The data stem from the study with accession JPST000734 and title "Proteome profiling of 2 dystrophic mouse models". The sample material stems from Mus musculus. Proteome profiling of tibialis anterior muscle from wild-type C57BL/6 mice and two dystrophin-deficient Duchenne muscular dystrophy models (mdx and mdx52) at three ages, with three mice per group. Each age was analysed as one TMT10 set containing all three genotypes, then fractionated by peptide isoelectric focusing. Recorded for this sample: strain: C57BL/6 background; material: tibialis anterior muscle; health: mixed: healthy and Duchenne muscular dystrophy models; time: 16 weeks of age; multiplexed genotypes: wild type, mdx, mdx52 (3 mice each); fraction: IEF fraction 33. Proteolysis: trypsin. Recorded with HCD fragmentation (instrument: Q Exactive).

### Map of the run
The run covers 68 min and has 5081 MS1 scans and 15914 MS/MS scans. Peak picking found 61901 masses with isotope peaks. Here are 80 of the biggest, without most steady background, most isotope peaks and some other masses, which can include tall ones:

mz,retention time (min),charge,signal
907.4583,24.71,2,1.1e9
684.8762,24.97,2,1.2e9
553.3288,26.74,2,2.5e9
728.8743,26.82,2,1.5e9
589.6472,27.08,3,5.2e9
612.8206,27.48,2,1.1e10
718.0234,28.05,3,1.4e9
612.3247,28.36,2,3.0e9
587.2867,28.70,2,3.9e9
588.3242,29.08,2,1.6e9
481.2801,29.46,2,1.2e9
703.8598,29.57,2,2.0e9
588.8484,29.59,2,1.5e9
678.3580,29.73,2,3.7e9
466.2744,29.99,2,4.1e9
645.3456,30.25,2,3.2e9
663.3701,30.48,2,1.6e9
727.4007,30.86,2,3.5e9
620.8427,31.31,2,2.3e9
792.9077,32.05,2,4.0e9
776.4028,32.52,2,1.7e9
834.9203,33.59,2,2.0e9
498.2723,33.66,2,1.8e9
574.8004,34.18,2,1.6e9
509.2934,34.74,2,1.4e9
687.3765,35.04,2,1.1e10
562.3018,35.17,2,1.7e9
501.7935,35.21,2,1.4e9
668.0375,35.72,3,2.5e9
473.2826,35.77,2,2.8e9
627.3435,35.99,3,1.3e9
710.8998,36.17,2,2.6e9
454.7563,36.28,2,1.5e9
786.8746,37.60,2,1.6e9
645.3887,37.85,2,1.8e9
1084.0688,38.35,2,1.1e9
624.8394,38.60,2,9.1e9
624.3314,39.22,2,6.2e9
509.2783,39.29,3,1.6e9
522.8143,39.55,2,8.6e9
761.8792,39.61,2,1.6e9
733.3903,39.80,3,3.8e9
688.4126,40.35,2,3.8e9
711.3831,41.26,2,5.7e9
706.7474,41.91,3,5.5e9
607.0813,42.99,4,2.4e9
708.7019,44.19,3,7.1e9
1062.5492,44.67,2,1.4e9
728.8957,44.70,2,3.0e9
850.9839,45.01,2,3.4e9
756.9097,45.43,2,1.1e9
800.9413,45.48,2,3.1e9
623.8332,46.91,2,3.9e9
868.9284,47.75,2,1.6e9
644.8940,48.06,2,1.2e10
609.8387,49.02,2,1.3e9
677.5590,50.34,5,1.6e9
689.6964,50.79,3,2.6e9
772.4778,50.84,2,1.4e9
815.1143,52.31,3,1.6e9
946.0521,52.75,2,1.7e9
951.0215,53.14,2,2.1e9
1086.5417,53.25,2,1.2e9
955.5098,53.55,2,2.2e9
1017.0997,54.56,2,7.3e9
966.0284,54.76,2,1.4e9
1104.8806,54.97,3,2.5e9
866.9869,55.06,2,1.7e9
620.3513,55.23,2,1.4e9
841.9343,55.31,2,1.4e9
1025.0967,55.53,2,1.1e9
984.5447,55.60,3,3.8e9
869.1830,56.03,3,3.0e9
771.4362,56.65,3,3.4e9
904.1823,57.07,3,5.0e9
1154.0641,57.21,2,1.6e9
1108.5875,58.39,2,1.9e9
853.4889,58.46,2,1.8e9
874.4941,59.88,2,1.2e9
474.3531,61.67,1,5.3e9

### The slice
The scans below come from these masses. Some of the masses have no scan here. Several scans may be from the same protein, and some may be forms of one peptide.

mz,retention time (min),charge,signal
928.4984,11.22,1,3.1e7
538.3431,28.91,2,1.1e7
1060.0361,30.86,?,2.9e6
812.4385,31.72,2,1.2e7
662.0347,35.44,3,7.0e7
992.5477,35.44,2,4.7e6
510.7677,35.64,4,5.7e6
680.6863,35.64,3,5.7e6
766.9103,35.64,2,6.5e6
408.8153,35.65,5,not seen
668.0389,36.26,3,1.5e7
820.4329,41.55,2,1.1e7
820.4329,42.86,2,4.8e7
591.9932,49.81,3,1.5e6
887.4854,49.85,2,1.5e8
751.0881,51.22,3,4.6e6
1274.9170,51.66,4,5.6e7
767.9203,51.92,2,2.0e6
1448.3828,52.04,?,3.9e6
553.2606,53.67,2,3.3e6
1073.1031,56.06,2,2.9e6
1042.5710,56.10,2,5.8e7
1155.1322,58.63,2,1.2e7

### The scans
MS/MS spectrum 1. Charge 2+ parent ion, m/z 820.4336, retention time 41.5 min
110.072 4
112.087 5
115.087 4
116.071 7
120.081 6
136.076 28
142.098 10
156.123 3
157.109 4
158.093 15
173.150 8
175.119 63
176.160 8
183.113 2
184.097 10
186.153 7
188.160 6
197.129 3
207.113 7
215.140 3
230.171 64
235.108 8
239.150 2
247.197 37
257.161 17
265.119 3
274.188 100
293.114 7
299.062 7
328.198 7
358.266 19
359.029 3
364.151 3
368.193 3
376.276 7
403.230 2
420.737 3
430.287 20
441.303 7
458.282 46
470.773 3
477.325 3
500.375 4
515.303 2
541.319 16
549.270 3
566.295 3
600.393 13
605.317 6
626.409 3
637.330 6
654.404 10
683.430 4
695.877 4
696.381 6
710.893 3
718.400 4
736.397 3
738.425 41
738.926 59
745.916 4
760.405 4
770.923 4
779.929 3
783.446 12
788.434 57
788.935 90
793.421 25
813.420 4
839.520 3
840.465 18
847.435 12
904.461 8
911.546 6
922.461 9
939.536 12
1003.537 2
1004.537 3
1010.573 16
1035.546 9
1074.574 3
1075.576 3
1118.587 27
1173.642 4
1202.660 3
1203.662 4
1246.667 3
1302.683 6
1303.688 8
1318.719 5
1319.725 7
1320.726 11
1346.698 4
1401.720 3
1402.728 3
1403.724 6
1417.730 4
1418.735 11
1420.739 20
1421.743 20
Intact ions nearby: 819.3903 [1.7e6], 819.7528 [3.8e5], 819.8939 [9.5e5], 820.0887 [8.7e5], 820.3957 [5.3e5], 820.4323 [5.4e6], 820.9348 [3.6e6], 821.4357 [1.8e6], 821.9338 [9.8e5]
Best hit: (+229.16)-K(+100.02)M(+15.99)IEGVAYEVR (high)
From: Myosin-binding protein C, slow-type (Mybpc1, D3YU50)
Peak annotations:
- y1, 175.119
- y2, 274.188
- y3, 403.230
- y4, 566.295
- y5, 637.330
- y6, 736.397
- y7, 793.421
- y8, 922.461
- y9, 1035.546
- b1, 458.282
- b2, 605.317
- b3, 718.400
- b4, 847.435
- b5, 904.461
- b6, 1003.537
- b7, 1074.574
- y1-H2O, 157.109
- y1-NH3, 158.093
- y2-NH3, 257.161
- y4-NH3, 549.270
- y10-CH4SO, 1118.587
- b2-CH4SO, 541.319
- b3-CH4SO, 654.404
- b4-CH4SO, 783.446
- b5-CH4SO, 840.465
- b6-CH4SO, 939.536
- b7-CH4SO, 1010.573
- b8-CH4SO, 1173.642
- b9-CH4SO, 1302.683
- a1, 430.287
- prec-CH4SO²⁺, 788.434
- AYE internal, 364.151
- R-NH3 immonium, 112.087
- Y immonium, 136.076
- tag ion, 230.171
- prec-CH4SO²⁺ 13C, 788.935
- b6 13C, 1004.537
- b7 13C, 1075.576
- b9-CH4SO 13C, 1303.688

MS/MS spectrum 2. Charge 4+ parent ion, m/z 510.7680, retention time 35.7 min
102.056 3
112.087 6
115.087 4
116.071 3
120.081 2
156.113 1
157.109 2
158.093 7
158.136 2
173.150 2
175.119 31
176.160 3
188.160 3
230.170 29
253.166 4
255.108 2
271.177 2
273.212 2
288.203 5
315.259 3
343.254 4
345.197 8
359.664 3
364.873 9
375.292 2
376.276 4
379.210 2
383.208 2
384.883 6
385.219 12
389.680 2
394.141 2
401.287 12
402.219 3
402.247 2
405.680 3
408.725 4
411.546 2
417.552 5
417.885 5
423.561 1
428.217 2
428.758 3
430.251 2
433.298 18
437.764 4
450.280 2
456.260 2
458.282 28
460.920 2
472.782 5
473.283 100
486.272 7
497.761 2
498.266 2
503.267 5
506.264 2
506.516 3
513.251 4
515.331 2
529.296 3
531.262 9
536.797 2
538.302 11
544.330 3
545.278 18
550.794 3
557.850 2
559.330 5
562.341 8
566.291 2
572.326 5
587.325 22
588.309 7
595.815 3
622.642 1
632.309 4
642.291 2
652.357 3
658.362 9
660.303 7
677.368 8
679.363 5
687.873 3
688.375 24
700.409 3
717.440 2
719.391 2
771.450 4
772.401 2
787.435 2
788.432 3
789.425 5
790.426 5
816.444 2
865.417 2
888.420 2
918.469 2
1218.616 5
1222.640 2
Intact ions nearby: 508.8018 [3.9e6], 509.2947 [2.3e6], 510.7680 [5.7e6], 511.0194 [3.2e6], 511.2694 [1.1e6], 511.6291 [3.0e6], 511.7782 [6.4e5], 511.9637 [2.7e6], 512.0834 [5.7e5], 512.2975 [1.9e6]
Best hit: (+229.16)-DGEEIDK(+229.16)NQINIR plus a calcium ion in place of two protons (+37.947 Da), site not determined (high)
From: Myosin-binding protein C, slow-type (Mybpc1, D3YU50)
Peak annotations:
- y1, 175.119
- y2, 288.203
- y3, 402.247
- y4, 515.331
- y7²⁺, 557.850
- y9³⁺, 460.920
- b1, 345.197
- b2, 402.219
- b3, 531.262
- b4, 660.303
- y1-H2O, 157.109
- y1-NH3, 158.093
- y2-NH3, 271.177
- y3-NH3, 385.219
- b3-H2O, 513.251
- b4-H2O, 642.291
- a3, 503.267
- a4, 632.309
- prec-H2O⁴⁺, 506.264
- E immonium, 102.056
- R-NH3 immonium, 112.087
- tag ion, 230.170
- prec-H2O⁴⁺ 13C, 506.516

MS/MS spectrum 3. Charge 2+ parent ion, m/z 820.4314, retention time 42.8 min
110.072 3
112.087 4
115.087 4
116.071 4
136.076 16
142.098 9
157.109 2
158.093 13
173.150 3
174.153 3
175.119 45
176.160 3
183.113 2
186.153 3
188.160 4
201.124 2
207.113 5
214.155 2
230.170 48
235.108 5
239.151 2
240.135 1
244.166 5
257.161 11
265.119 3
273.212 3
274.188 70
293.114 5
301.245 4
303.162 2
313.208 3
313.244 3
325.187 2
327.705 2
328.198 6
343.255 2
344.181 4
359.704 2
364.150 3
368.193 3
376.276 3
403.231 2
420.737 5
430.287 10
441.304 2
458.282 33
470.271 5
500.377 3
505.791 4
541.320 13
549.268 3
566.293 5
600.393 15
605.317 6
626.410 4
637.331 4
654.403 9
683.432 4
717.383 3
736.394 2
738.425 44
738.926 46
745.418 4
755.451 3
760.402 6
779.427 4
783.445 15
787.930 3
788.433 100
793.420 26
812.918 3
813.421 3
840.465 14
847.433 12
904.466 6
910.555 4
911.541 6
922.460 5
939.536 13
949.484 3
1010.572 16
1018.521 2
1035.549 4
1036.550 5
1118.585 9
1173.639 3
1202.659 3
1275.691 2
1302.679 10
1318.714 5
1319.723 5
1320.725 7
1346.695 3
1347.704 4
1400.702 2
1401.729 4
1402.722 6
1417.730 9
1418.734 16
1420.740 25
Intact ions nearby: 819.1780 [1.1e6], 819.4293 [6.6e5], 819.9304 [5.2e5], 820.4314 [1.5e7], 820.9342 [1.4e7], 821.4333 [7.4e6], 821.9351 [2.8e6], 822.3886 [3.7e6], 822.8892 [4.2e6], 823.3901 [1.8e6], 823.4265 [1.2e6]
The same precursor as scan 1. Recurring here: scan 1's y2, y3, y4, y5, y6, y7, y8 and y9.
Best hit: (+229.16)-K(+100.02)M(+15.99)IEGVAYEVR (high)
From: Myosin-binding protein C, slow-type (Mybpc1, D3YU50)
Peak annotations:
- y1, 175.119
- y2, 274.188
- y3, 403.231
- y4, 566.293
- y5, 637.331
- y6, 736.394
- y7, 793.420
- y8, 922.460
- y9, 1035.549
- b1, 458.282
- b2, 605.317
- b5, 904.466
- y1-H2O, 157.109
- y1-NH3, 158.093
- y2-NH3, 257.161
- y4-NH3, 549.268
- y9-NH3, 1018.521
- y10-CH4SO, 1118.585
- b2-CH4SO, 541.320
- b3-CH4SO, 654.403
- b4-CH4SO, 783.445
- b5-CH4SO, 840.465
- b6-CH4SO, 939.536
- b7-CH4SO, 1010.572
- b8-CH4SO, 1173.639
- b9-CH4SO, 1302.679
- a1, 430.287
- prec-CH4SO²⁺, 788.433
- AYE internal, 364.150
- R-NH3 immonium, 112.087
- Y immonium, 136.076
- tag ion, 230.170
- y9 13C, 1036.550

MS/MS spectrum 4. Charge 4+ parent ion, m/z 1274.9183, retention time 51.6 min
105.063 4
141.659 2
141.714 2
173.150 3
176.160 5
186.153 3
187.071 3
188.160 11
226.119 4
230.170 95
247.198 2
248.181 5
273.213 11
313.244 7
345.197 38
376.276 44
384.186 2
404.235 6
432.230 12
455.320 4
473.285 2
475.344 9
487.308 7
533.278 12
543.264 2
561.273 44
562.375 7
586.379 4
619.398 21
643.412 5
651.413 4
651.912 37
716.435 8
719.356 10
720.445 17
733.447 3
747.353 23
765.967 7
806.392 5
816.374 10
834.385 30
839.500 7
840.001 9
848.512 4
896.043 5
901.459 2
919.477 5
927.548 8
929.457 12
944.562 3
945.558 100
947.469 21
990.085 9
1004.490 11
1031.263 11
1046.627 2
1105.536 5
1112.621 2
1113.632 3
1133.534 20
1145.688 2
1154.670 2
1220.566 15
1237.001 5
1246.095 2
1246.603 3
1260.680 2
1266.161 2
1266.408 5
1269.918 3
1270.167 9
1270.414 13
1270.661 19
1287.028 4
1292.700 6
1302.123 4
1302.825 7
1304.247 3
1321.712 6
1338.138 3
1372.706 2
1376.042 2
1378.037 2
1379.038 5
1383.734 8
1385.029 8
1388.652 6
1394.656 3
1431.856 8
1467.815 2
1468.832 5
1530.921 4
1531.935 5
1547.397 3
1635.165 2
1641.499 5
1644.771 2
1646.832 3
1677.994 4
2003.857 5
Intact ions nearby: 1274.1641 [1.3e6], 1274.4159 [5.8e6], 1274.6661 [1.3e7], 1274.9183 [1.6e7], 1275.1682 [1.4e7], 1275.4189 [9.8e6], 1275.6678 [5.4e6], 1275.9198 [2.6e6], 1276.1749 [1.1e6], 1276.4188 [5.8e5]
Best hit: (+229.16)-DSEWSLGESPAGGEEQDK(+229.16)QNANSQLSTLFVEK(+229.16)PQTGSVK(+229.16) as its M+2 isotope (high)
From: a variant or close relative of Myosin-binding protein C, slow-type (Mybpc1, D3YU50)
Peak annotations:
- y1, 376.276
- y2, 475.344
- y3, 562.375
- y4, 619.398
- y5, 720.445
- y6, 848.512
- y7, 945.558
- y7²⁺, 473.285
- y8, 1302.825
- y8²⁺, 651.912
- y9, 1431.856
- y9²⁺, 716.435
- y10, 1530.921
- y10²⁺, 765.967
- y11, 1677.994
- y11²⁺, 839.500
- y12²⁺, 896.043
- y14²⁺, 990.085
- y15²⁺, 1046.627
- y22³⁺, 1031.263
- b1, 345.197
- b2, 432.230
- b3, 561.273
- b4, 747.353
- b5, 834.385
- b6, 947.469
- b7, 1004.490
- b8, 1133.534
- b9, 1220.566
- b11, 1388.652
- b17, 2003.857
- b20²⁺, 1302.123
- b22²⁺, 1394.656
- y7-H2O, 927.548
- b3-H2O, 543.264
- b5-H2O, 816.374
- b6-H2O, 929.457
- a2, 404.235
- a3, 533.278
- a4, 719.356
- a5, 806.392
- a6, 919.477
- a8, 1105.536
- prec-H2O⁴⁺, 1269.918
- prec-NH3⁴⁺, 1270.167
- GE internal, 187.071
- PQ internal, 226.119
- PQTG internal, 384.186
- K(+229.16)P internal, 455.320
- EK(+229.16) internal, 487.308
- VEK(+229.16) internal, 586.379
- FVEK(+229.16) internal, 733.447
- tag ion, 230.170
- y11²⁺ 13C, 840.001
- prec-NH3⁴⁺ 13C, 1270.414
- prec-NH3⁴⁺ 13C2, 1270.661
- y10 13C, 1531.935

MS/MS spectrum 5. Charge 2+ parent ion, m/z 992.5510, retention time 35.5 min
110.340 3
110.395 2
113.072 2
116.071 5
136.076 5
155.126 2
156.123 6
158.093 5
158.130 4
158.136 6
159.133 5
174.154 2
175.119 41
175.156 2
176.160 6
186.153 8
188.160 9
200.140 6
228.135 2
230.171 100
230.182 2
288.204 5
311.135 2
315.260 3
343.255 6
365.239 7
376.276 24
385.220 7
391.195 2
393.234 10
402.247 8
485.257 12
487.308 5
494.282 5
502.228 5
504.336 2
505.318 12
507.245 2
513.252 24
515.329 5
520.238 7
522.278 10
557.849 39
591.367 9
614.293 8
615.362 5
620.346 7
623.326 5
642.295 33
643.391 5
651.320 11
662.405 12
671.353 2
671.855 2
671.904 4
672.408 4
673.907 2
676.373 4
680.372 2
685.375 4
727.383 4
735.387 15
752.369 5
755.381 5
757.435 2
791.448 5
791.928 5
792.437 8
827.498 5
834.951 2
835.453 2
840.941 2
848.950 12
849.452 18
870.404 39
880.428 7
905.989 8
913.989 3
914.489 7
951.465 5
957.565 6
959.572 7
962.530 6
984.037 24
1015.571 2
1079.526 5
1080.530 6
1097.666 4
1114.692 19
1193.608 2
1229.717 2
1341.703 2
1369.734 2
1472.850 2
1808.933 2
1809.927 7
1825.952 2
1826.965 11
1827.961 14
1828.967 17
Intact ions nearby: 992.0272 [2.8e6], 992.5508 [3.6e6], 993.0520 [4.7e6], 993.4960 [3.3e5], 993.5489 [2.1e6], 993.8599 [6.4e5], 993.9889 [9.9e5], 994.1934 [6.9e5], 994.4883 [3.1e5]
Relative to scan 2, this peptide measures about 55.96 Da lighter. Shared peaks include scan 2's y1, y2, y3, y4 and y7²⁺.
Best hit: (+229.16)-D(-18.01)GEEIDK(+229.16)NQINIR (high)
From: Myosin-binding protein C, slow-type (Mybpc1, D3YU50)
Peak annotations:
- y1, 175.119
- y2, 288.204
- y3, 402.247
- y4, 515.329
- y5, 643.391
- y6, 757.435
- y7, 1114.692
- y7²⁺, 557.849
- y8, 1229.717
- y8²⁺, 615.362
- y9²⁺, 671.904
- b3, 513.252
- b4, 642.295
- b5, 755.381
- b6, 870.404
- b8, 1341.703
- b8²⁺, 671.353
- b9²⁺, 735.387
- b10²⁺, 791.928
- b11²⁺, 848.950
- y1-NH3, 158.093
- y3-NH3, 385.220
- y7-NH3, 1097.666
- y11-NH3²⁺, 792.437
- a3, 485.257
- a5, 727.383
- prec-NH3²⁺, 984.037
- tag ion, 230.171
- b8²⁺ 13C, 671.855
- y9²⁺ 13C, 672.408
- b11²⁺ 13C, 849.452

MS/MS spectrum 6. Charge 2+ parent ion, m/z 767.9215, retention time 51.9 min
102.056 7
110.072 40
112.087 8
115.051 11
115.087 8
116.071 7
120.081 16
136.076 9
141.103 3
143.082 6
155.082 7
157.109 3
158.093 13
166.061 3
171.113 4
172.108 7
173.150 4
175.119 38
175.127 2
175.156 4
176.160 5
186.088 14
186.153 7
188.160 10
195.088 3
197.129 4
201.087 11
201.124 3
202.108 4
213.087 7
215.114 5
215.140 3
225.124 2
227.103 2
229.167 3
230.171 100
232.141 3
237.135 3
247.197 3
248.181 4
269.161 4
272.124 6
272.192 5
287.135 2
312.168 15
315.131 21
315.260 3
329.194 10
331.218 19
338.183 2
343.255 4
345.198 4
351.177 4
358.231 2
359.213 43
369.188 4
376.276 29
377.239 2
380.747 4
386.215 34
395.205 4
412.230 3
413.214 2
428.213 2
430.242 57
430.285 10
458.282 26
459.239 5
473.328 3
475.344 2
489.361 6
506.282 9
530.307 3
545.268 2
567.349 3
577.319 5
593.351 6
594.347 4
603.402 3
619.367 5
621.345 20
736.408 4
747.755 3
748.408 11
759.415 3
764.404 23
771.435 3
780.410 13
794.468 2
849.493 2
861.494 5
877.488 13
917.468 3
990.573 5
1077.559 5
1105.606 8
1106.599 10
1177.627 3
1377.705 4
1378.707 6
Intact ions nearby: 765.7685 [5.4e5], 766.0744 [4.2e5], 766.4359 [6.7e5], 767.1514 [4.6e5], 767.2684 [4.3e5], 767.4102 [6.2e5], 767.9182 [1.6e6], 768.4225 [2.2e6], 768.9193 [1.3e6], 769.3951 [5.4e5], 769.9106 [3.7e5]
Best hit: (+229.16)-EVYE(+14.02)LLDTPGR (high)
From: Bifunctional phosphoribosylaminoimidazole carboxylase/phosphoribosylaminoimidazole succinocarboxamide synthetase (Paics, Q9DCL9)
Peak annotations:
- y1, 175.119
- y2, 232.141
- y3, 329.194
- y4, 430.242
- y5, 545.268
- y7, 771.435
- y9, 1077.559
- b1, 359.213
- b2, 458.282
- b3, 621.345
- b4, 764.404
- b5, 877.488
- b6, 990.573
- b7, 1105.606
- y1-H2O, 157.109
- y1-NH3, 158.093
- y2-NH3, 215.114
- y3-NH3, 312.168
- y4-H2O, 412.230
- y4-NH3, 413.214
- a1, 331.218
- a2, 430.285
- a3, 593.351
- a4, 736.408
- a5, 849.493
- prec-NH3²⁺, 759.415
- PG internal, 155.082
- E immonium, 102.056
- R-NH3 immonium, 112.087
- Y immonium, 136.076
- tag ion, 230.171

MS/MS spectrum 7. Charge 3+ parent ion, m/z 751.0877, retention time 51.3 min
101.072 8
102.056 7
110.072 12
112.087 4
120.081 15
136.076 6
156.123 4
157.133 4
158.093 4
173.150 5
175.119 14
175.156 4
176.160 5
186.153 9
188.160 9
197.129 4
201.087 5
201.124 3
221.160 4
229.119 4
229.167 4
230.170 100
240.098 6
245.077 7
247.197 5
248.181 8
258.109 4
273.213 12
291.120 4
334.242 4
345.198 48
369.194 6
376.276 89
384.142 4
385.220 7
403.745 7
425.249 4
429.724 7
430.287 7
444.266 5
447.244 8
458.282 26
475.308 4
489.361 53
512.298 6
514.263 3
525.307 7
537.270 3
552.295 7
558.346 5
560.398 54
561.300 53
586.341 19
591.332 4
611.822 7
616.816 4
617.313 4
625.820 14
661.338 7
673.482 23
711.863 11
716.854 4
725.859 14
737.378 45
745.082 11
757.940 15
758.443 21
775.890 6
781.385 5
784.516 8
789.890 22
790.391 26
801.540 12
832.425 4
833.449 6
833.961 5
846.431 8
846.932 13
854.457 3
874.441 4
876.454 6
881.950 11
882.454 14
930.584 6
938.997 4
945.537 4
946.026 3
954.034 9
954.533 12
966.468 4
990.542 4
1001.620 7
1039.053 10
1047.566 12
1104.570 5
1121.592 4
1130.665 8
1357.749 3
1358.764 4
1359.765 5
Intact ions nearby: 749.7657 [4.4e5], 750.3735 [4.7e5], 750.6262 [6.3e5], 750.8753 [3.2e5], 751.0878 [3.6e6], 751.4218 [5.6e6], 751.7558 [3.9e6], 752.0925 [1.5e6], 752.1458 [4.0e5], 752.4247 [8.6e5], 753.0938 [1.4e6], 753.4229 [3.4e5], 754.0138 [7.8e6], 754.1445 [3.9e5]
Best hit: unknown

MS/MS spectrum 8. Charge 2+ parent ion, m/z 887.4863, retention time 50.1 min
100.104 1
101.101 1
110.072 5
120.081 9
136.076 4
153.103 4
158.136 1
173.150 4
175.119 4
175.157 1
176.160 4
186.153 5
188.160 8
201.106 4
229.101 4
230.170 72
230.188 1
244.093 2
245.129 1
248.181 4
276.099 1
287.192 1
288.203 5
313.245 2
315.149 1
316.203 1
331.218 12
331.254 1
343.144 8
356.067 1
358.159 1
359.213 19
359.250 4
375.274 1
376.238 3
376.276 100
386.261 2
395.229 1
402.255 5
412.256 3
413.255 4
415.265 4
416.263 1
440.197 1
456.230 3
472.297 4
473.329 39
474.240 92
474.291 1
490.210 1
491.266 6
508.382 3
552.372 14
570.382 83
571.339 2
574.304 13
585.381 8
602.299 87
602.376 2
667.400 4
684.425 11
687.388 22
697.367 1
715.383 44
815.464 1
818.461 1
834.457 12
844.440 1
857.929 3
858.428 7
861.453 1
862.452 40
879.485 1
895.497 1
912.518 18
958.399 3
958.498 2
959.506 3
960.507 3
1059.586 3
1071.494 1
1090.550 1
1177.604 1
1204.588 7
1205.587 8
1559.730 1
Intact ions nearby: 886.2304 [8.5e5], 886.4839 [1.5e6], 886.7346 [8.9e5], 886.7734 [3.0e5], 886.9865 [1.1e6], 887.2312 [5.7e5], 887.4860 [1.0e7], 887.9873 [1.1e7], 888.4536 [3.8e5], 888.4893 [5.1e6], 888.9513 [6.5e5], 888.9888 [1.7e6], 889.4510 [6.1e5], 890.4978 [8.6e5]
Best hit: (+229.16)-EDQIFPMNPPK(+229.16) (very high)
From: Myosin-2 (Myh2, G3UW82)
Peak annotations:
- y1, 376.276
- y2, 473.329
- y3, 570.382
- y4, 684.425
- y5, 815.464
- y6, 912.518
- y7, 1059.586
- b1, 359.213
- b2, 474.240
- b3, 602.299
- b4, 715.383
- b5, 862.452
- b6, 959.506
- b7, 1090.550
- b8, 1204.588
- y1-NH3, 359.250
- y3-H2O, 552.372
- y4-NH3, 667.400
- y6-NH3, 895.497
- b2-H2O, 456.230
- b4-H2O, 697.367
- b5-H2O, 844.440
- a1, 331.218
- a3, 574.304
- a4, 687.388
- a5, 834.457
- PM-CO internal, 201.106
- PM internal, 229.101
- DQ internal, 244.093
- FP internal, 245.129
- PMN internal, 343.144
- PMNP internal, 440.197
- FPMN internal, 490.210
- F immonium, 120.081
- tag ion, 230.170
- b6 13C, 960.507
- b8 13C, 1205.587

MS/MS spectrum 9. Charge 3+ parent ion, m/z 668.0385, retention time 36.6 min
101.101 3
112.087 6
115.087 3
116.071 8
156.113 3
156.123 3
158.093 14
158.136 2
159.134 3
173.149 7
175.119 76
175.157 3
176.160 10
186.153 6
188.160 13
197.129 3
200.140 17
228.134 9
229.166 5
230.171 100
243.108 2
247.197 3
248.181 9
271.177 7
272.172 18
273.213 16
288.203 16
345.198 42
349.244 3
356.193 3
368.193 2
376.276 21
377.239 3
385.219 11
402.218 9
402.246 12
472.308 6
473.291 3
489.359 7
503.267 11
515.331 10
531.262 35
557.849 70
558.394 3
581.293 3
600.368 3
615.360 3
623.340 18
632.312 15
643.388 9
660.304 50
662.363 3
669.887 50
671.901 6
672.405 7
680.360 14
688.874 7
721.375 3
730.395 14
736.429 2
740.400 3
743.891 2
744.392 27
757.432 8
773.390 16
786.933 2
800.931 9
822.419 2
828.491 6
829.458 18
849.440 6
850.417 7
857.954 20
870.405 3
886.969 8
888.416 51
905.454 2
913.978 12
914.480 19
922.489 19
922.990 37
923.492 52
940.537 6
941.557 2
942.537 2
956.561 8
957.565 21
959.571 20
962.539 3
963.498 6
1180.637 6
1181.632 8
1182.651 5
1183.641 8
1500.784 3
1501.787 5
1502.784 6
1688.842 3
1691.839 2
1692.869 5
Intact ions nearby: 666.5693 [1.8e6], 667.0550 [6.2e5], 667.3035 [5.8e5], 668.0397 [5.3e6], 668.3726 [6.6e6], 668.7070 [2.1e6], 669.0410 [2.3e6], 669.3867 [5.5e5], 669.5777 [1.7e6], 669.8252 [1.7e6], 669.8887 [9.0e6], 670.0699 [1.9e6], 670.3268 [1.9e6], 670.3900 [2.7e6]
Relative to scan 5, the neutral mass is about 18.01 Da heavier. The peaks in common include scan 5's y2, y3, y4, y5, y6, y7²⁺, y8²⁺ and y9²⁺. Shifted by that mass, divided by the ion's charge: that scan's b3 to 531.262, b4 to 660.304, b5 to 773.390, b6 to 888.416, b8²⁺ to 680.360.
Best hit: (+229.16)-DGEEIDK(+229.16)NQINIR (very high)
From: Myosin-binding protein C, slow-type (Mybpc1, D3YU50)
Peak annotations:
- y1, 175.119
- y2, 288.203
- y3, 402.246
- y4, 515.331
- y5, 643.388
- y6, 757.432
- y7²⁺, 557.849
- y8²⁺, 615.360
- y9²⁺, 671.901
- y10²⁺, 736.429
- y12²⁺, 829.458
- b1, 345.198
- b2, 402.218
- b3, 531.262
- b4, 660.304
- b5, 773.390
- b6, 888.416
- b7²⁺, 623.340
- b8²⁺, 680.360
- b9²⁺, 744.392
- b10²⁺, 800.931
- b11²⁺, 857.954
- y1-NH3, 158.093
- y2-NH3, 271.177
- y3-NH3, 385.219
- y6-NH3, 740.400
- b6-H2O, 870.405
- b11-NH3²⁺, 849.440
- a3, 503.267
- a4, 632.312
- prec-NH3³⁺, 662.363
- IN-CO internal, 200.140
- IN internal, 228.134
- NQ internal, 243.108
- NQI internal, 356.193
- K(+229.16)N internal, 472.308
- DK(+229.16) internal, 473.291
- K(+229.16)NQ internal, 600.368
- R-NH3 immonium, 112.087
- tag ion, 230.171
- y9²⁺ 13C, 672.405

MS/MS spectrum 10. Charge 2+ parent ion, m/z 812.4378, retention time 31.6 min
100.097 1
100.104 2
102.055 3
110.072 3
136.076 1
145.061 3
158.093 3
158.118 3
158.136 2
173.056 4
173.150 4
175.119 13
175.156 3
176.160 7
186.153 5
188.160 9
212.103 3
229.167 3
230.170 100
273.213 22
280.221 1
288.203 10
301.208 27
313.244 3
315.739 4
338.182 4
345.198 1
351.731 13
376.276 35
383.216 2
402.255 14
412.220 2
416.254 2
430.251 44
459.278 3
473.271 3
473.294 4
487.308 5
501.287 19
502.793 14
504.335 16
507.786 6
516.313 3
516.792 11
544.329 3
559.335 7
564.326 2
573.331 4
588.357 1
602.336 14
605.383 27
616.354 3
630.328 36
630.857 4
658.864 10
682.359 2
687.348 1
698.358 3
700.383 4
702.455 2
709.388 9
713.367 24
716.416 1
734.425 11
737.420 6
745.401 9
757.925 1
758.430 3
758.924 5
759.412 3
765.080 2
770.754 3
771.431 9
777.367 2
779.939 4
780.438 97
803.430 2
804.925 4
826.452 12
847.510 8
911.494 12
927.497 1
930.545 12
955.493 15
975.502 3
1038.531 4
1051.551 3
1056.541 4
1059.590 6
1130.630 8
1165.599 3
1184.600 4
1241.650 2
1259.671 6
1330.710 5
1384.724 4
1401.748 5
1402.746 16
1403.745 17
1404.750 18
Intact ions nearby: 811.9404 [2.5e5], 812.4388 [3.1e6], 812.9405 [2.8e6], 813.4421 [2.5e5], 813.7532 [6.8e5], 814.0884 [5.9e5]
Best hit: (+229.16)-AEAEM(+15.99)LETQK(+229.16) (very high)
From: EH domain-binding protein 1-like protein 1 (Ehbp1l1, Q99MS7)
Peak annotations:
- y1, 376.276
- y2, 504.335
- y3, 605.383
- y4, 734.425
- y5, 847.510
- b1, 301.208
- b2, 430.251
- b3, 501.287
- b4, 630.328
- b5, 777.367
- y2-NH3, 487.308
- y3-NH3, 588.357
- y4-H2O, 716.416
- y6-CH4SO, 930.545
- y7-CH4SO, 1059.590
- y8-CH4SO, 1130.630
- y9-CH4SO, 1259.671
- b5-CH4SO, 713.367
- b6-CH4SO, 826.452
- b7-CH4SO, 955.493
- b8-CH4SO, 1056.541
- b9-CH4SO, 1184.600
- a1, 273.213
- a2, 402.255
- a3, 473.294
- a4, 602.336
- prec-CH4SO²⁺, 780.438
- prec-H2O²⁺, 803.430
- E immonium, 102.055
- tag ion, 230.170

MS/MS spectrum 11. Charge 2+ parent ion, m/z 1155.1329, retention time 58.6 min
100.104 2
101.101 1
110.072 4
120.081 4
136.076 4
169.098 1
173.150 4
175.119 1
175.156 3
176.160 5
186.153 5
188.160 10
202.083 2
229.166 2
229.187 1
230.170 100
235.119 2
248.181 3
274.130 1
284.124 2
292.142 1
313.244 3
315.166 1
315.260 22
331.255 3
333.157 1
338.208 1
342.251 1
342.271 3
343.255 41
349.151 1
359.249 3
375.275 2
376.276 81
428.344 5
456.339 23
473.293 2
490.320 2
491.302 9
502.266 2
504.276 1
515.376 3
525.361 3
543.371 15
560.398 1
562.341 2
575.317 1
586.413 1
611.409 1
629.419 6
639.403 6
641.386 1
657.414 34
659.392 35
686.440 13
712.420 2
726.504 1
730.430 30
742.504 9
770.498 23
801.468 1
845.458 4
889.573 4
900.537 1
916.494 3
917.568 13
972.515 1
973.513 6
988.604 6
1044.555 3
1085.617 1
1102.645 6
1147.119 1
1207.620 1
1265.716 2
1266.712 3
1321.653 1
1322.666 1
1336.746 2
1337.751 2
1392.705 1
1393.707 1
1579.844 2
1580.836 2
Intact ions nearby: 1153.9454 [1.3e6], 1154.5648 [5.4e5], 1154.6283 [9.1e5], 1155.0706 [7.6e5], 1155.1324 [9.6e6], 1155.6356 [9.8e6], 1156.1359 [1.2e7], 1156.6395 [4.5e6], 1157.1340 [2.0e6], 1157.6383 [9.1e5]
Best hit: (+229.16)-LLSNLFANYAGADAPADK(+229.16) (very high)
From: Myosin-7 (Myh7, Q91Z83)
Peak annotations:
- y1, 376.276
- y2, 491.302
- y3, 562.341
- y4, 659.392
- y5, 730.430
- y6, 845.458
- y7, 916.494
- y8, 973.513
- y9, 1044.555
- y10, 1207.620
- y11, 1321.653
- y12, 1392.705
- b1, 343.255
- b2, 456.339
- b3, 543.371
- b4, 657.414
- b5, 770.498
- b6, 917.568
- b7, 988.604
- b8, 1102.645
- b9, 1265.716
- b10, 1336.746
- b13, 1579.844
- y1-NH3, 359.249
- y2-H2O, 473.293
- y4-H2O, 641.386
- y5-H2O, 712.420
- b3-H2O, 525.361
- b4-H2O, 639.403
- b6-NH3, 900.537
- b8-NH3, 1085.617
- a1, 315.260
- a2, 428.344
- a3, 515.376
- a4, 629.419
- a5, 742.504
- a6, 889.573
- AP internal, 169.098
- SN internal, 202.083
- DAP internal, 284.124
- LSN internal, 315.166
- FAN internal, 333.157
- ANY internal, 349.151
- F immonium, 120.081
- Y immonium, 136.076
- tag ion, 230.170
- b9 13C, 1266.712
- y11 13C, 1322.666
- b10 13C, 1337.751
- y12 13C, 1393.707
- b13 13C, 1580.836

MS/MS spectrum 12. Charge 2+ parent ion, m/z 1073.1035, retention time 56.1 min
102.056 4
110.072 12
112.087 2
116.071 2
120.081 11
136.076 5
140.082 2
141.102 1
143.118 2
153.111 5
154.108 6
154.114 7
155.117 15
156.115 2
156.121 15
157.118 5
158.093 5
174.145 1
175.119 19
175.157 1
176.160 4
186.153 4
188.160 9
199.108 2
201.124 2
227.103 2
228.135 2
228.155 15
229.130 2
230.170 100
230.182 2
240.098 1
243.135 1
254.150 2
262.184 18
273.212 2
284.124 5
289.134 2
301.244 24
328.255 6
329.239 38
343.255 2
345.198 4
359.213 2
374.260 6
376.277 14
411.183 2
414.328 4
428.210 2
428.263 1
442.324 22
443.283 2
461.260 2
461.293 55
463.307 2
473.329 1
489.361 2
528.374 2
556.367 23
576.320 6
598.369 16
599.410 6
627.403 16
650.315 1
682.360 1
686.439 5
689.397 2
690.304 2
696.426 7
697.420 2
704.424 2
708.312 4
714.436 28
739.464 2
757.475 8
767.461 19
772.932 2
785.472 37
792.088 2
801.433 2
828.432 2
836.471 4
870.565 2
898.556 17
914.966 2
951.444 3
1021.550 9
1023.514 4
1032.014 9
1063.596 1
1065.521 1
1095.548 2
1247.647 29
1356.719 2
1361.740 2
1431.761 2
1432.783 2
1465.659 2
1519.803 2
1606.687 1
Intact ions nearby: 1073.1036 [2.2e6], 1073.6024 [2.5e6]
Best hit: (+229.16)-VLNASAIPEGQYID(-18.01)SK(+229.16) (moderate) / (+229.16)-VLNASAIPEGQYIDS(-18.01)K(+229.16) (very low)
From: Myosin-2 (Myh2, G3UW82)
Peak annotations under the best match:
- y1, 376.277
- y2, 463.307
- y5, 836.471
- y7, 1021.550
- y9, 1247.647
- y11, 1431.761
- b1, 329.239
- b2, 442.324
- b3, 556.367
- b4, 627.403
- b5, 714.436
- b6, 785.472
- b7, 898.556
- b5-H2O, 696.426
- b6-H2O, 767.461
- a1, 301.244
- a2, 414.328
- a3, 528.374
- a4, 599.410
- a5, 686.439
- a6, 757.475
- a7, 870.565
- PEG internal, 284.124
- E immonium, 102.056
- Y immonium, 136.076
- tag ion, 230.170

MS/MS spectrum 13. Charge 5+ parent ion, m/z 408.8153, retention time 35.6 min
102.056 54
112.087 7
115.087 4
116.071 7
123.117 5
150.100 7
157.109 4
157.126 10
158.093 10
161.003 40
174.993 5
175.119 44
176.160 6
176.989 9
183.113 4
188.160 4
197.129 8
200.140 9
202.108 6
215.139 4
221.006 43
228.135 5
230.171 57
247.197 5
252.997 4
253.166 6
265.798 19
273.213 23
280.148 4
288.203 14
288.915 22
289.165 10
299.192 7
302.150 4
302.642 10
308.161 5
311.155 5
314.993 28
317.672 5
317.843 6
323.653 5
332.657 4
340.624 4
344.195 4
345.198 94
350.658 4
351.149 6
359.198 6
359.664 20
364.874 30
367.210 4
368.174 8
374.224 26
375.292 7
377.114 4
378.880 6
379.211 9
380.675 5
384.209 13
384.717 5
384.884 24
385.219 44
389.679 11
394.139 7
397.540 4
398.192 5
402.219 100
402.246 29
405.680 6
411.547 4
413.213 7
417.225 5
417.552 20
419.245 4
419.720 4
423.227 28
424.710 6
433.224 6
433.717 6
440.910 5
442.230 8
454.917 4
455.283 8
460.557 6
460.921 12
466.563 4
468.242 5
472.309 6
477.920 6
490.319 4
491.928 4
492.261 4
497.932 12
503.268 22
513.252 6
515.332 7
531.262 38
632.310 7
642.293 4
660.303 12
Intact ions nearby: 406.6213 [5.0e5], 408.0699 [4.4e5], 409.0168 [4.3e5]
The same neutral mass and time as scan 2, whose b2, b3, b4, y2, y3, y4 and y9³⁺ recur. So this is probably the same peptide, although on its own this scan gives no match.
Best hit: no peptide assigned

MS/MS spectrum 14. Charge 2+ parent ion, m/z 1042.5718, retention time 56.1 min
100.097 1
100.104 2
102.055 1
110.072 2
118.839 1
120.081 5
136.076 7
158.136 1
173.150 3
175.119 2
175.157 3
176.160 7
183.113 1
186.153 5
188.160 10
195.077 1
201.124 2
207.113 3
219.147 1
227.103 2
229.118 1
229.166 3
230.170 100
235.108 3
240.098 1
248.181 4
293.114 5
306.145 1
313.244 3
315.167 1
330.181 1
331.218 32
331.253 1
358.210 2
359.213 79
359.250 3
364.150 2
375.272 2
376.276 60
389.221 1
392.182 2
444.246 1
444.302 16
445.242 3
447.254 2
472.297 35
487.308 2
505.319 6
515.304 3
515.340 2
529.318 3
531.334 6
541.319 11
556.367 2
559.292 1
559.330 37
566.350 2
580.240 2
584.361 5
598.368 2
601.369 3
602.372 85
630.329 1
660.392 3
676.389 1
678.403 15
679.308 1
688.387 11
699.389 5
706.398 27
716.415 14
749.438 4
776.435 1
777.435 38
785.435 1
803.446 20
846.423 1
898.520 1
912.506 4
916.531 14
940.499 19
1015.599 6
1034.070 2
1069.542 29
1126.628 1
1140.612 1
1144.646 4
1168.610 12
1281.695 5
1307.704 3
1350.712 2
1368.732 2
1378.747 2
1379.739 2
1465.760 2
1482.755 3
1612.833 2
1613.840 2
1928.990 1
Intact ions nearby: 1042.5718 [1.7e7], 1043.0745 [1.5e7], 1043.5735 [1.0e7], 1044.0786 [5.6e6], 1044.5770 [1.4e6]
Best hit: (+229.16)-EISFAYEVLSNPEK(+229.16) (very high)
From: DnaJ homolog subfamily A member 2 (Dnaja2, Q9QYJ0)
Peak annotations:
- y1, 376.276
- y2, 505.319
- y3, 602.372
- y4, 716.415
- y5, 803.446
- y6, 916.531
- y7, 1015.599
- y8, 1144.646
- y9, 1307.704
- y10, 1378.747
- y12, 1612.833
- b1, 359.213
- b2, 472.297
- b3, 559.330
- b4, 706.398
- b5, 777.435
- b6, 940.499
- b7, 1069.542
- b8, 1168.610
- b9, 1281.695
- b10, 1368.732
- y1-NH3, 359.250
- y2-H2O, 487.308
- y3-H2O, 584.361
- y4-NH3, 699.389
- y5-H2O, 785.435
- y6-H2O, 898.520
- y8-H2O, 1126.628
- b3-H2O, 541.319
- b4-H2O, 688.387
- b10-H2O, 1350.712
- a1, 331.218
- a2, 444.302
- a3, 531.334
- a4, 678.403
- a5, 749.438
- a6, 912.506
- a8, 1140.612
- IS-H2O internal, 183.113
- IS internal, 201.124
- SF-CO internal, 207.113
- PE internal, 227.103
- EV internal, 229.118
- SF internal, 235.108
- YE internal, 293.114
- SFA internal, 306.145
- LSN internal, 315.167
- AYE internal, 364.150
- YEV internal, 392.182
- E immonium, 102.055
- F immonium, 120.081
- Y immonium, 136.076
- tag ion, 230.170
- y10 13C, 1379.739
- y12 13C, 1613.840

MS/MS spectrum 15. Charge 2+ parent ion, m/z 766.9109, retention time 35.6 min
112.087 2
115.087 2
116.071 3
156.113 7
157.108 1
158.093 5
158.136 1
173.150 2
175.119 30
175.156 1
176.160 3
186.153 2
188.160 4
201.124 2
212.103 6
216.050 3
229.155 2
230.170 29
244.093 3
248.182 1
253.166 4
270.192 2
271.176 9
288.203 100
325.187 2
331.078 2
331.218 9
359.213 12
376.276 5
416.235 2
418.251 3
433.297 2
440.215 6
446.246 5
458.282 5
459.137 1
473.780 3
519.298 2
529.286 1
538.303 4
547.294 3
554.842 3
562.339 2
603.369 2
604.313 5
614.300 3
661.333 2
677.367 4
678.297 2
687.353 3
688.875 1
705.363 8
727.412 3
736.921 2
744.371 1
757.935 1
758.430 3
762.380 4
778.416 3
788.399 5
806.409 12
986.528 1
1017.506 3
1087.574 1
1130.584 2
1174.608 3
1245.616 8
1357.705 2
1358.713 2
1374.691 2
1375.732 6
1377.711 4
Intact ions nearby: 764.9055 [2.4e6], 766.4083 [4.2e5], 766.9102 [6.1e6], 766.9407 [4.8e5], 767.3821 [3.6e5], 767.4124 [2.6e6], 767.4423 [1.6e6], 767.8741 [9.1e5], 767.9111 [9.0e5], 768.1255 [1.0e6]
Best hit: (+229.16)-ESTGTTPNIDIR (very high)
From: Myosin-binding protein C, slow-type (Mybpc1, D3YU50)
Peak annotations:
- y1, 175.119
- y2, 288.203
- y6, 727.412
- y9, 986.528
- y10, 1087.574
- y11, 1174.608
- b1, 359.213
- b2, 446.246
- b3, 547.294
- b4, 604.313
- b5, 705.363
- b6, 806.409
- b8, 1017.506
- b9, 1130.584
- b10, 1245.616
- b11, 1358.713
- y1-H2O, 157.108
- y1-NH3, 158.093
- y2-H2O, 270.192
- y2-NH3, 271.176
- b3-H2O, 529.286
- b5-H2O, 687.353
- b6-H2O, 788.399
- a1, 331.218
- a2, 418.251
- a3, 519.298
- a5, 677.367
- a6, 778.416
- PN internal, 212.103
- PNI internal, 325.187
- PNID internal, 440.215
- R-NH3 immonium, 112.087
- tag ion, 230.170

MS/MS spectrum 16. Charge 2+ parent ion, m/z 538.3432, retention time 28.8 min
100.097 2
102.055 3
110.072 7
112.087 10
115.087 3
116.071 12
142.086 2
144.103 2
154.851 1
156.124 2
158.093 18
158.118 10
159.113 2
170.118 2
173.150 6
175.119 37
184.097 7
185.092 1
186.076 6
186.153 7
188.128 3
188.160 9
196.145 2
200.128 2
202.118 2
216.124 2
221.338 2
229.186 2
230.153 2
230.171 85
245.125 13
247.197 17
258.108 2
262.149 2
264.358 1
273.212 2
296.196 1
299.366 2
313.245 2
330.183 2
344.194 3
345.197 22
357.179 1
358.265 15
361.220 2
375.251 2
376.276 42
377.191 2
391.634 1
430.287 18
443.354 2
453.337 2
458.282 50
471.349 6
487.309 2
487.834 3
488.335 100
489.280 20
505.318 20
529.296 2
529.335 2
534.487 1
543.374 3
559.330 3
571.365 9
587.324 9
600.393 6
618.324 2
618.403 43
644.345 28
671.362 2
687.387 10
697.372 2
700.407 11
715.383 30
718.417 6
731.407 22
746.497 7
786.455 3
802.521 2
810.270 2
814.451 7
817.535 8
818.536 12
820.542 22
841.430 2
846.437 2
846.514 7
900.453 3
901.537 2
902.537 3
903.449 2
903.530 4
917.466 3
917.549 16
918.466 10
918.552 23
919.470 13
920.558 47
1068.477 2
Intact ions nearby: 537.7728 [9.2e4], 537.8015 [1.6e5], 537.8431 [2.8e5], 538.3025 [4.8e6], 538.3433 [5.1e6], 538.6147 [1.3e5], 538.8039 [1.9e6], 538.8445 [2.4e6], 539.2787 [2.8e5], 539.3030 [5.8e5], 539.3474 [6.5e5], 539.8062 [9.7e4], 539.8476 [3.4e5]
Best hit: unassigned
A peptide near this m/z would explain some peaks: (+229.16)-DLEGAVSR (2+), giving y1 175.119, y2 262.149, y3 361.220, b2 458.282, y5 489.280, b3 587.324, y6 618.324, b4 644.345, b5 715.383, y7 731.407, b6 814.451

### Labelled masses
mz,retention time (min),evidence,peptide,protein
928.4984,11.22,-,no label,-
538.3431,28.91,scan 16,no label,-
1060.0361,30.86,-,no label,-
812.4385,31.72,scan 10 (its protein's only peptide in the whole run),(+229.16)-AEAEM(+15.99)LETQK(+229.16),Ehbp1l1 (rests on one peptide)
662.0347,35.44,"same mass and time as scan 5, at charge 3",(+229.16)-D(-18.01)GEEIDK(+229.16)NQINIR,Mybpc1
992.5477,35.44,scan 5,(+229.16)-D(-18.01)GEEIDK(+229.16)NQINIR,Mybpc1
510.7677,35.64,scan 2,"(+229.16)-DGEEIDK(+229.16)NQINIR plus a calcium ion in place of two protons (+37.947 Da), site not determined",Mybpc1
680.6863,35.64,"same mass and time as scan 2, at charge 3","(+229.16)-DGEEIDK(+229.16)NQINIR and a calcium ion in place of two protons (+37.947 Da), position not fixed by the fragments",Mybpc1
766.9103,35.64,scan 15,(+229.16)-ESTGTTPNIDIR,Mybpc1
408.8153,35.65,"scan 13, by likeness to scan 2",(+229.16)-DGEEIDK(+229.16)NQINIR with a calcium ion in place of two protons (+37.947 Da) (unlocalised),Mybpc1
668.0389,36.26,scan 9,(+229.16)-DGEEIDK(+229.16)NQINIR,Mybpc1
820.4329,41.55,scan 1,(+229.16)-K(+100.02)M(+15.99)IEGVAYEVR,Mybpc1
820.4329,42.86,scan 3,(+229.16)-K(+100.02)M(+15.99)IEGVAYEVR,Mybpc1
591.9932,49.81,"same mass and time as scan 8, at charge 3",(+229.16)-EDQIFPMNPPK(+229.16),Myh2
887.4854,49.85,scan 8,(+229.16)-EDQIFPMNPPK(+229.16),Myh2
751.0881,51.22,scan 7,no label,-
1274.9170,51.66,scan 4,(+229.16)-DSEWSLGESPAGGEEQDK(+229.16)QNANSQLSTLFVEK(+229.16)PQTGSVK(+229.16) as its M+2 isotope,a variant or close relative of Mybpc1
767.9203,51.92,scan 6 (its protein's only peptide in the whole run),(+229.16)-EVYE(+14.02)LLDTPGR,Paics (rests on one peptide)
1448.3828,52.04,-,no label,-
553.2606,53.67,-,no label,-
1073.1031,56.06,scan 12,(+229.16)-VLNASAIPEGQYID(-18.01)SK(+229.16) (site uncertain),Myh2
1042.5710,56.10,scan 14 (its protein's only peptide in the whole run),(+229.16)-EISFAYEVLSNPEK(+229.16),Dnaja2 (rests on one peptide)
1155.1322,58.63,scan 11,(+229.16)-LLSNLFANYAGADAPADK(+229.16),Myh7

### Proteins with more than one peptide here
- Scans 1, 2, 3, 4, 5, 9 and 15: 4 peptides of Myosin-binding protein C, slow-type (Mybpc1, D3YU50) or of its close relatives.
- Scans 8 and 12: 2 peptides of Myosin-2 (Myh2, G3UW82). These scans cover residues 74-84 and 731-746 of its 1942 residues.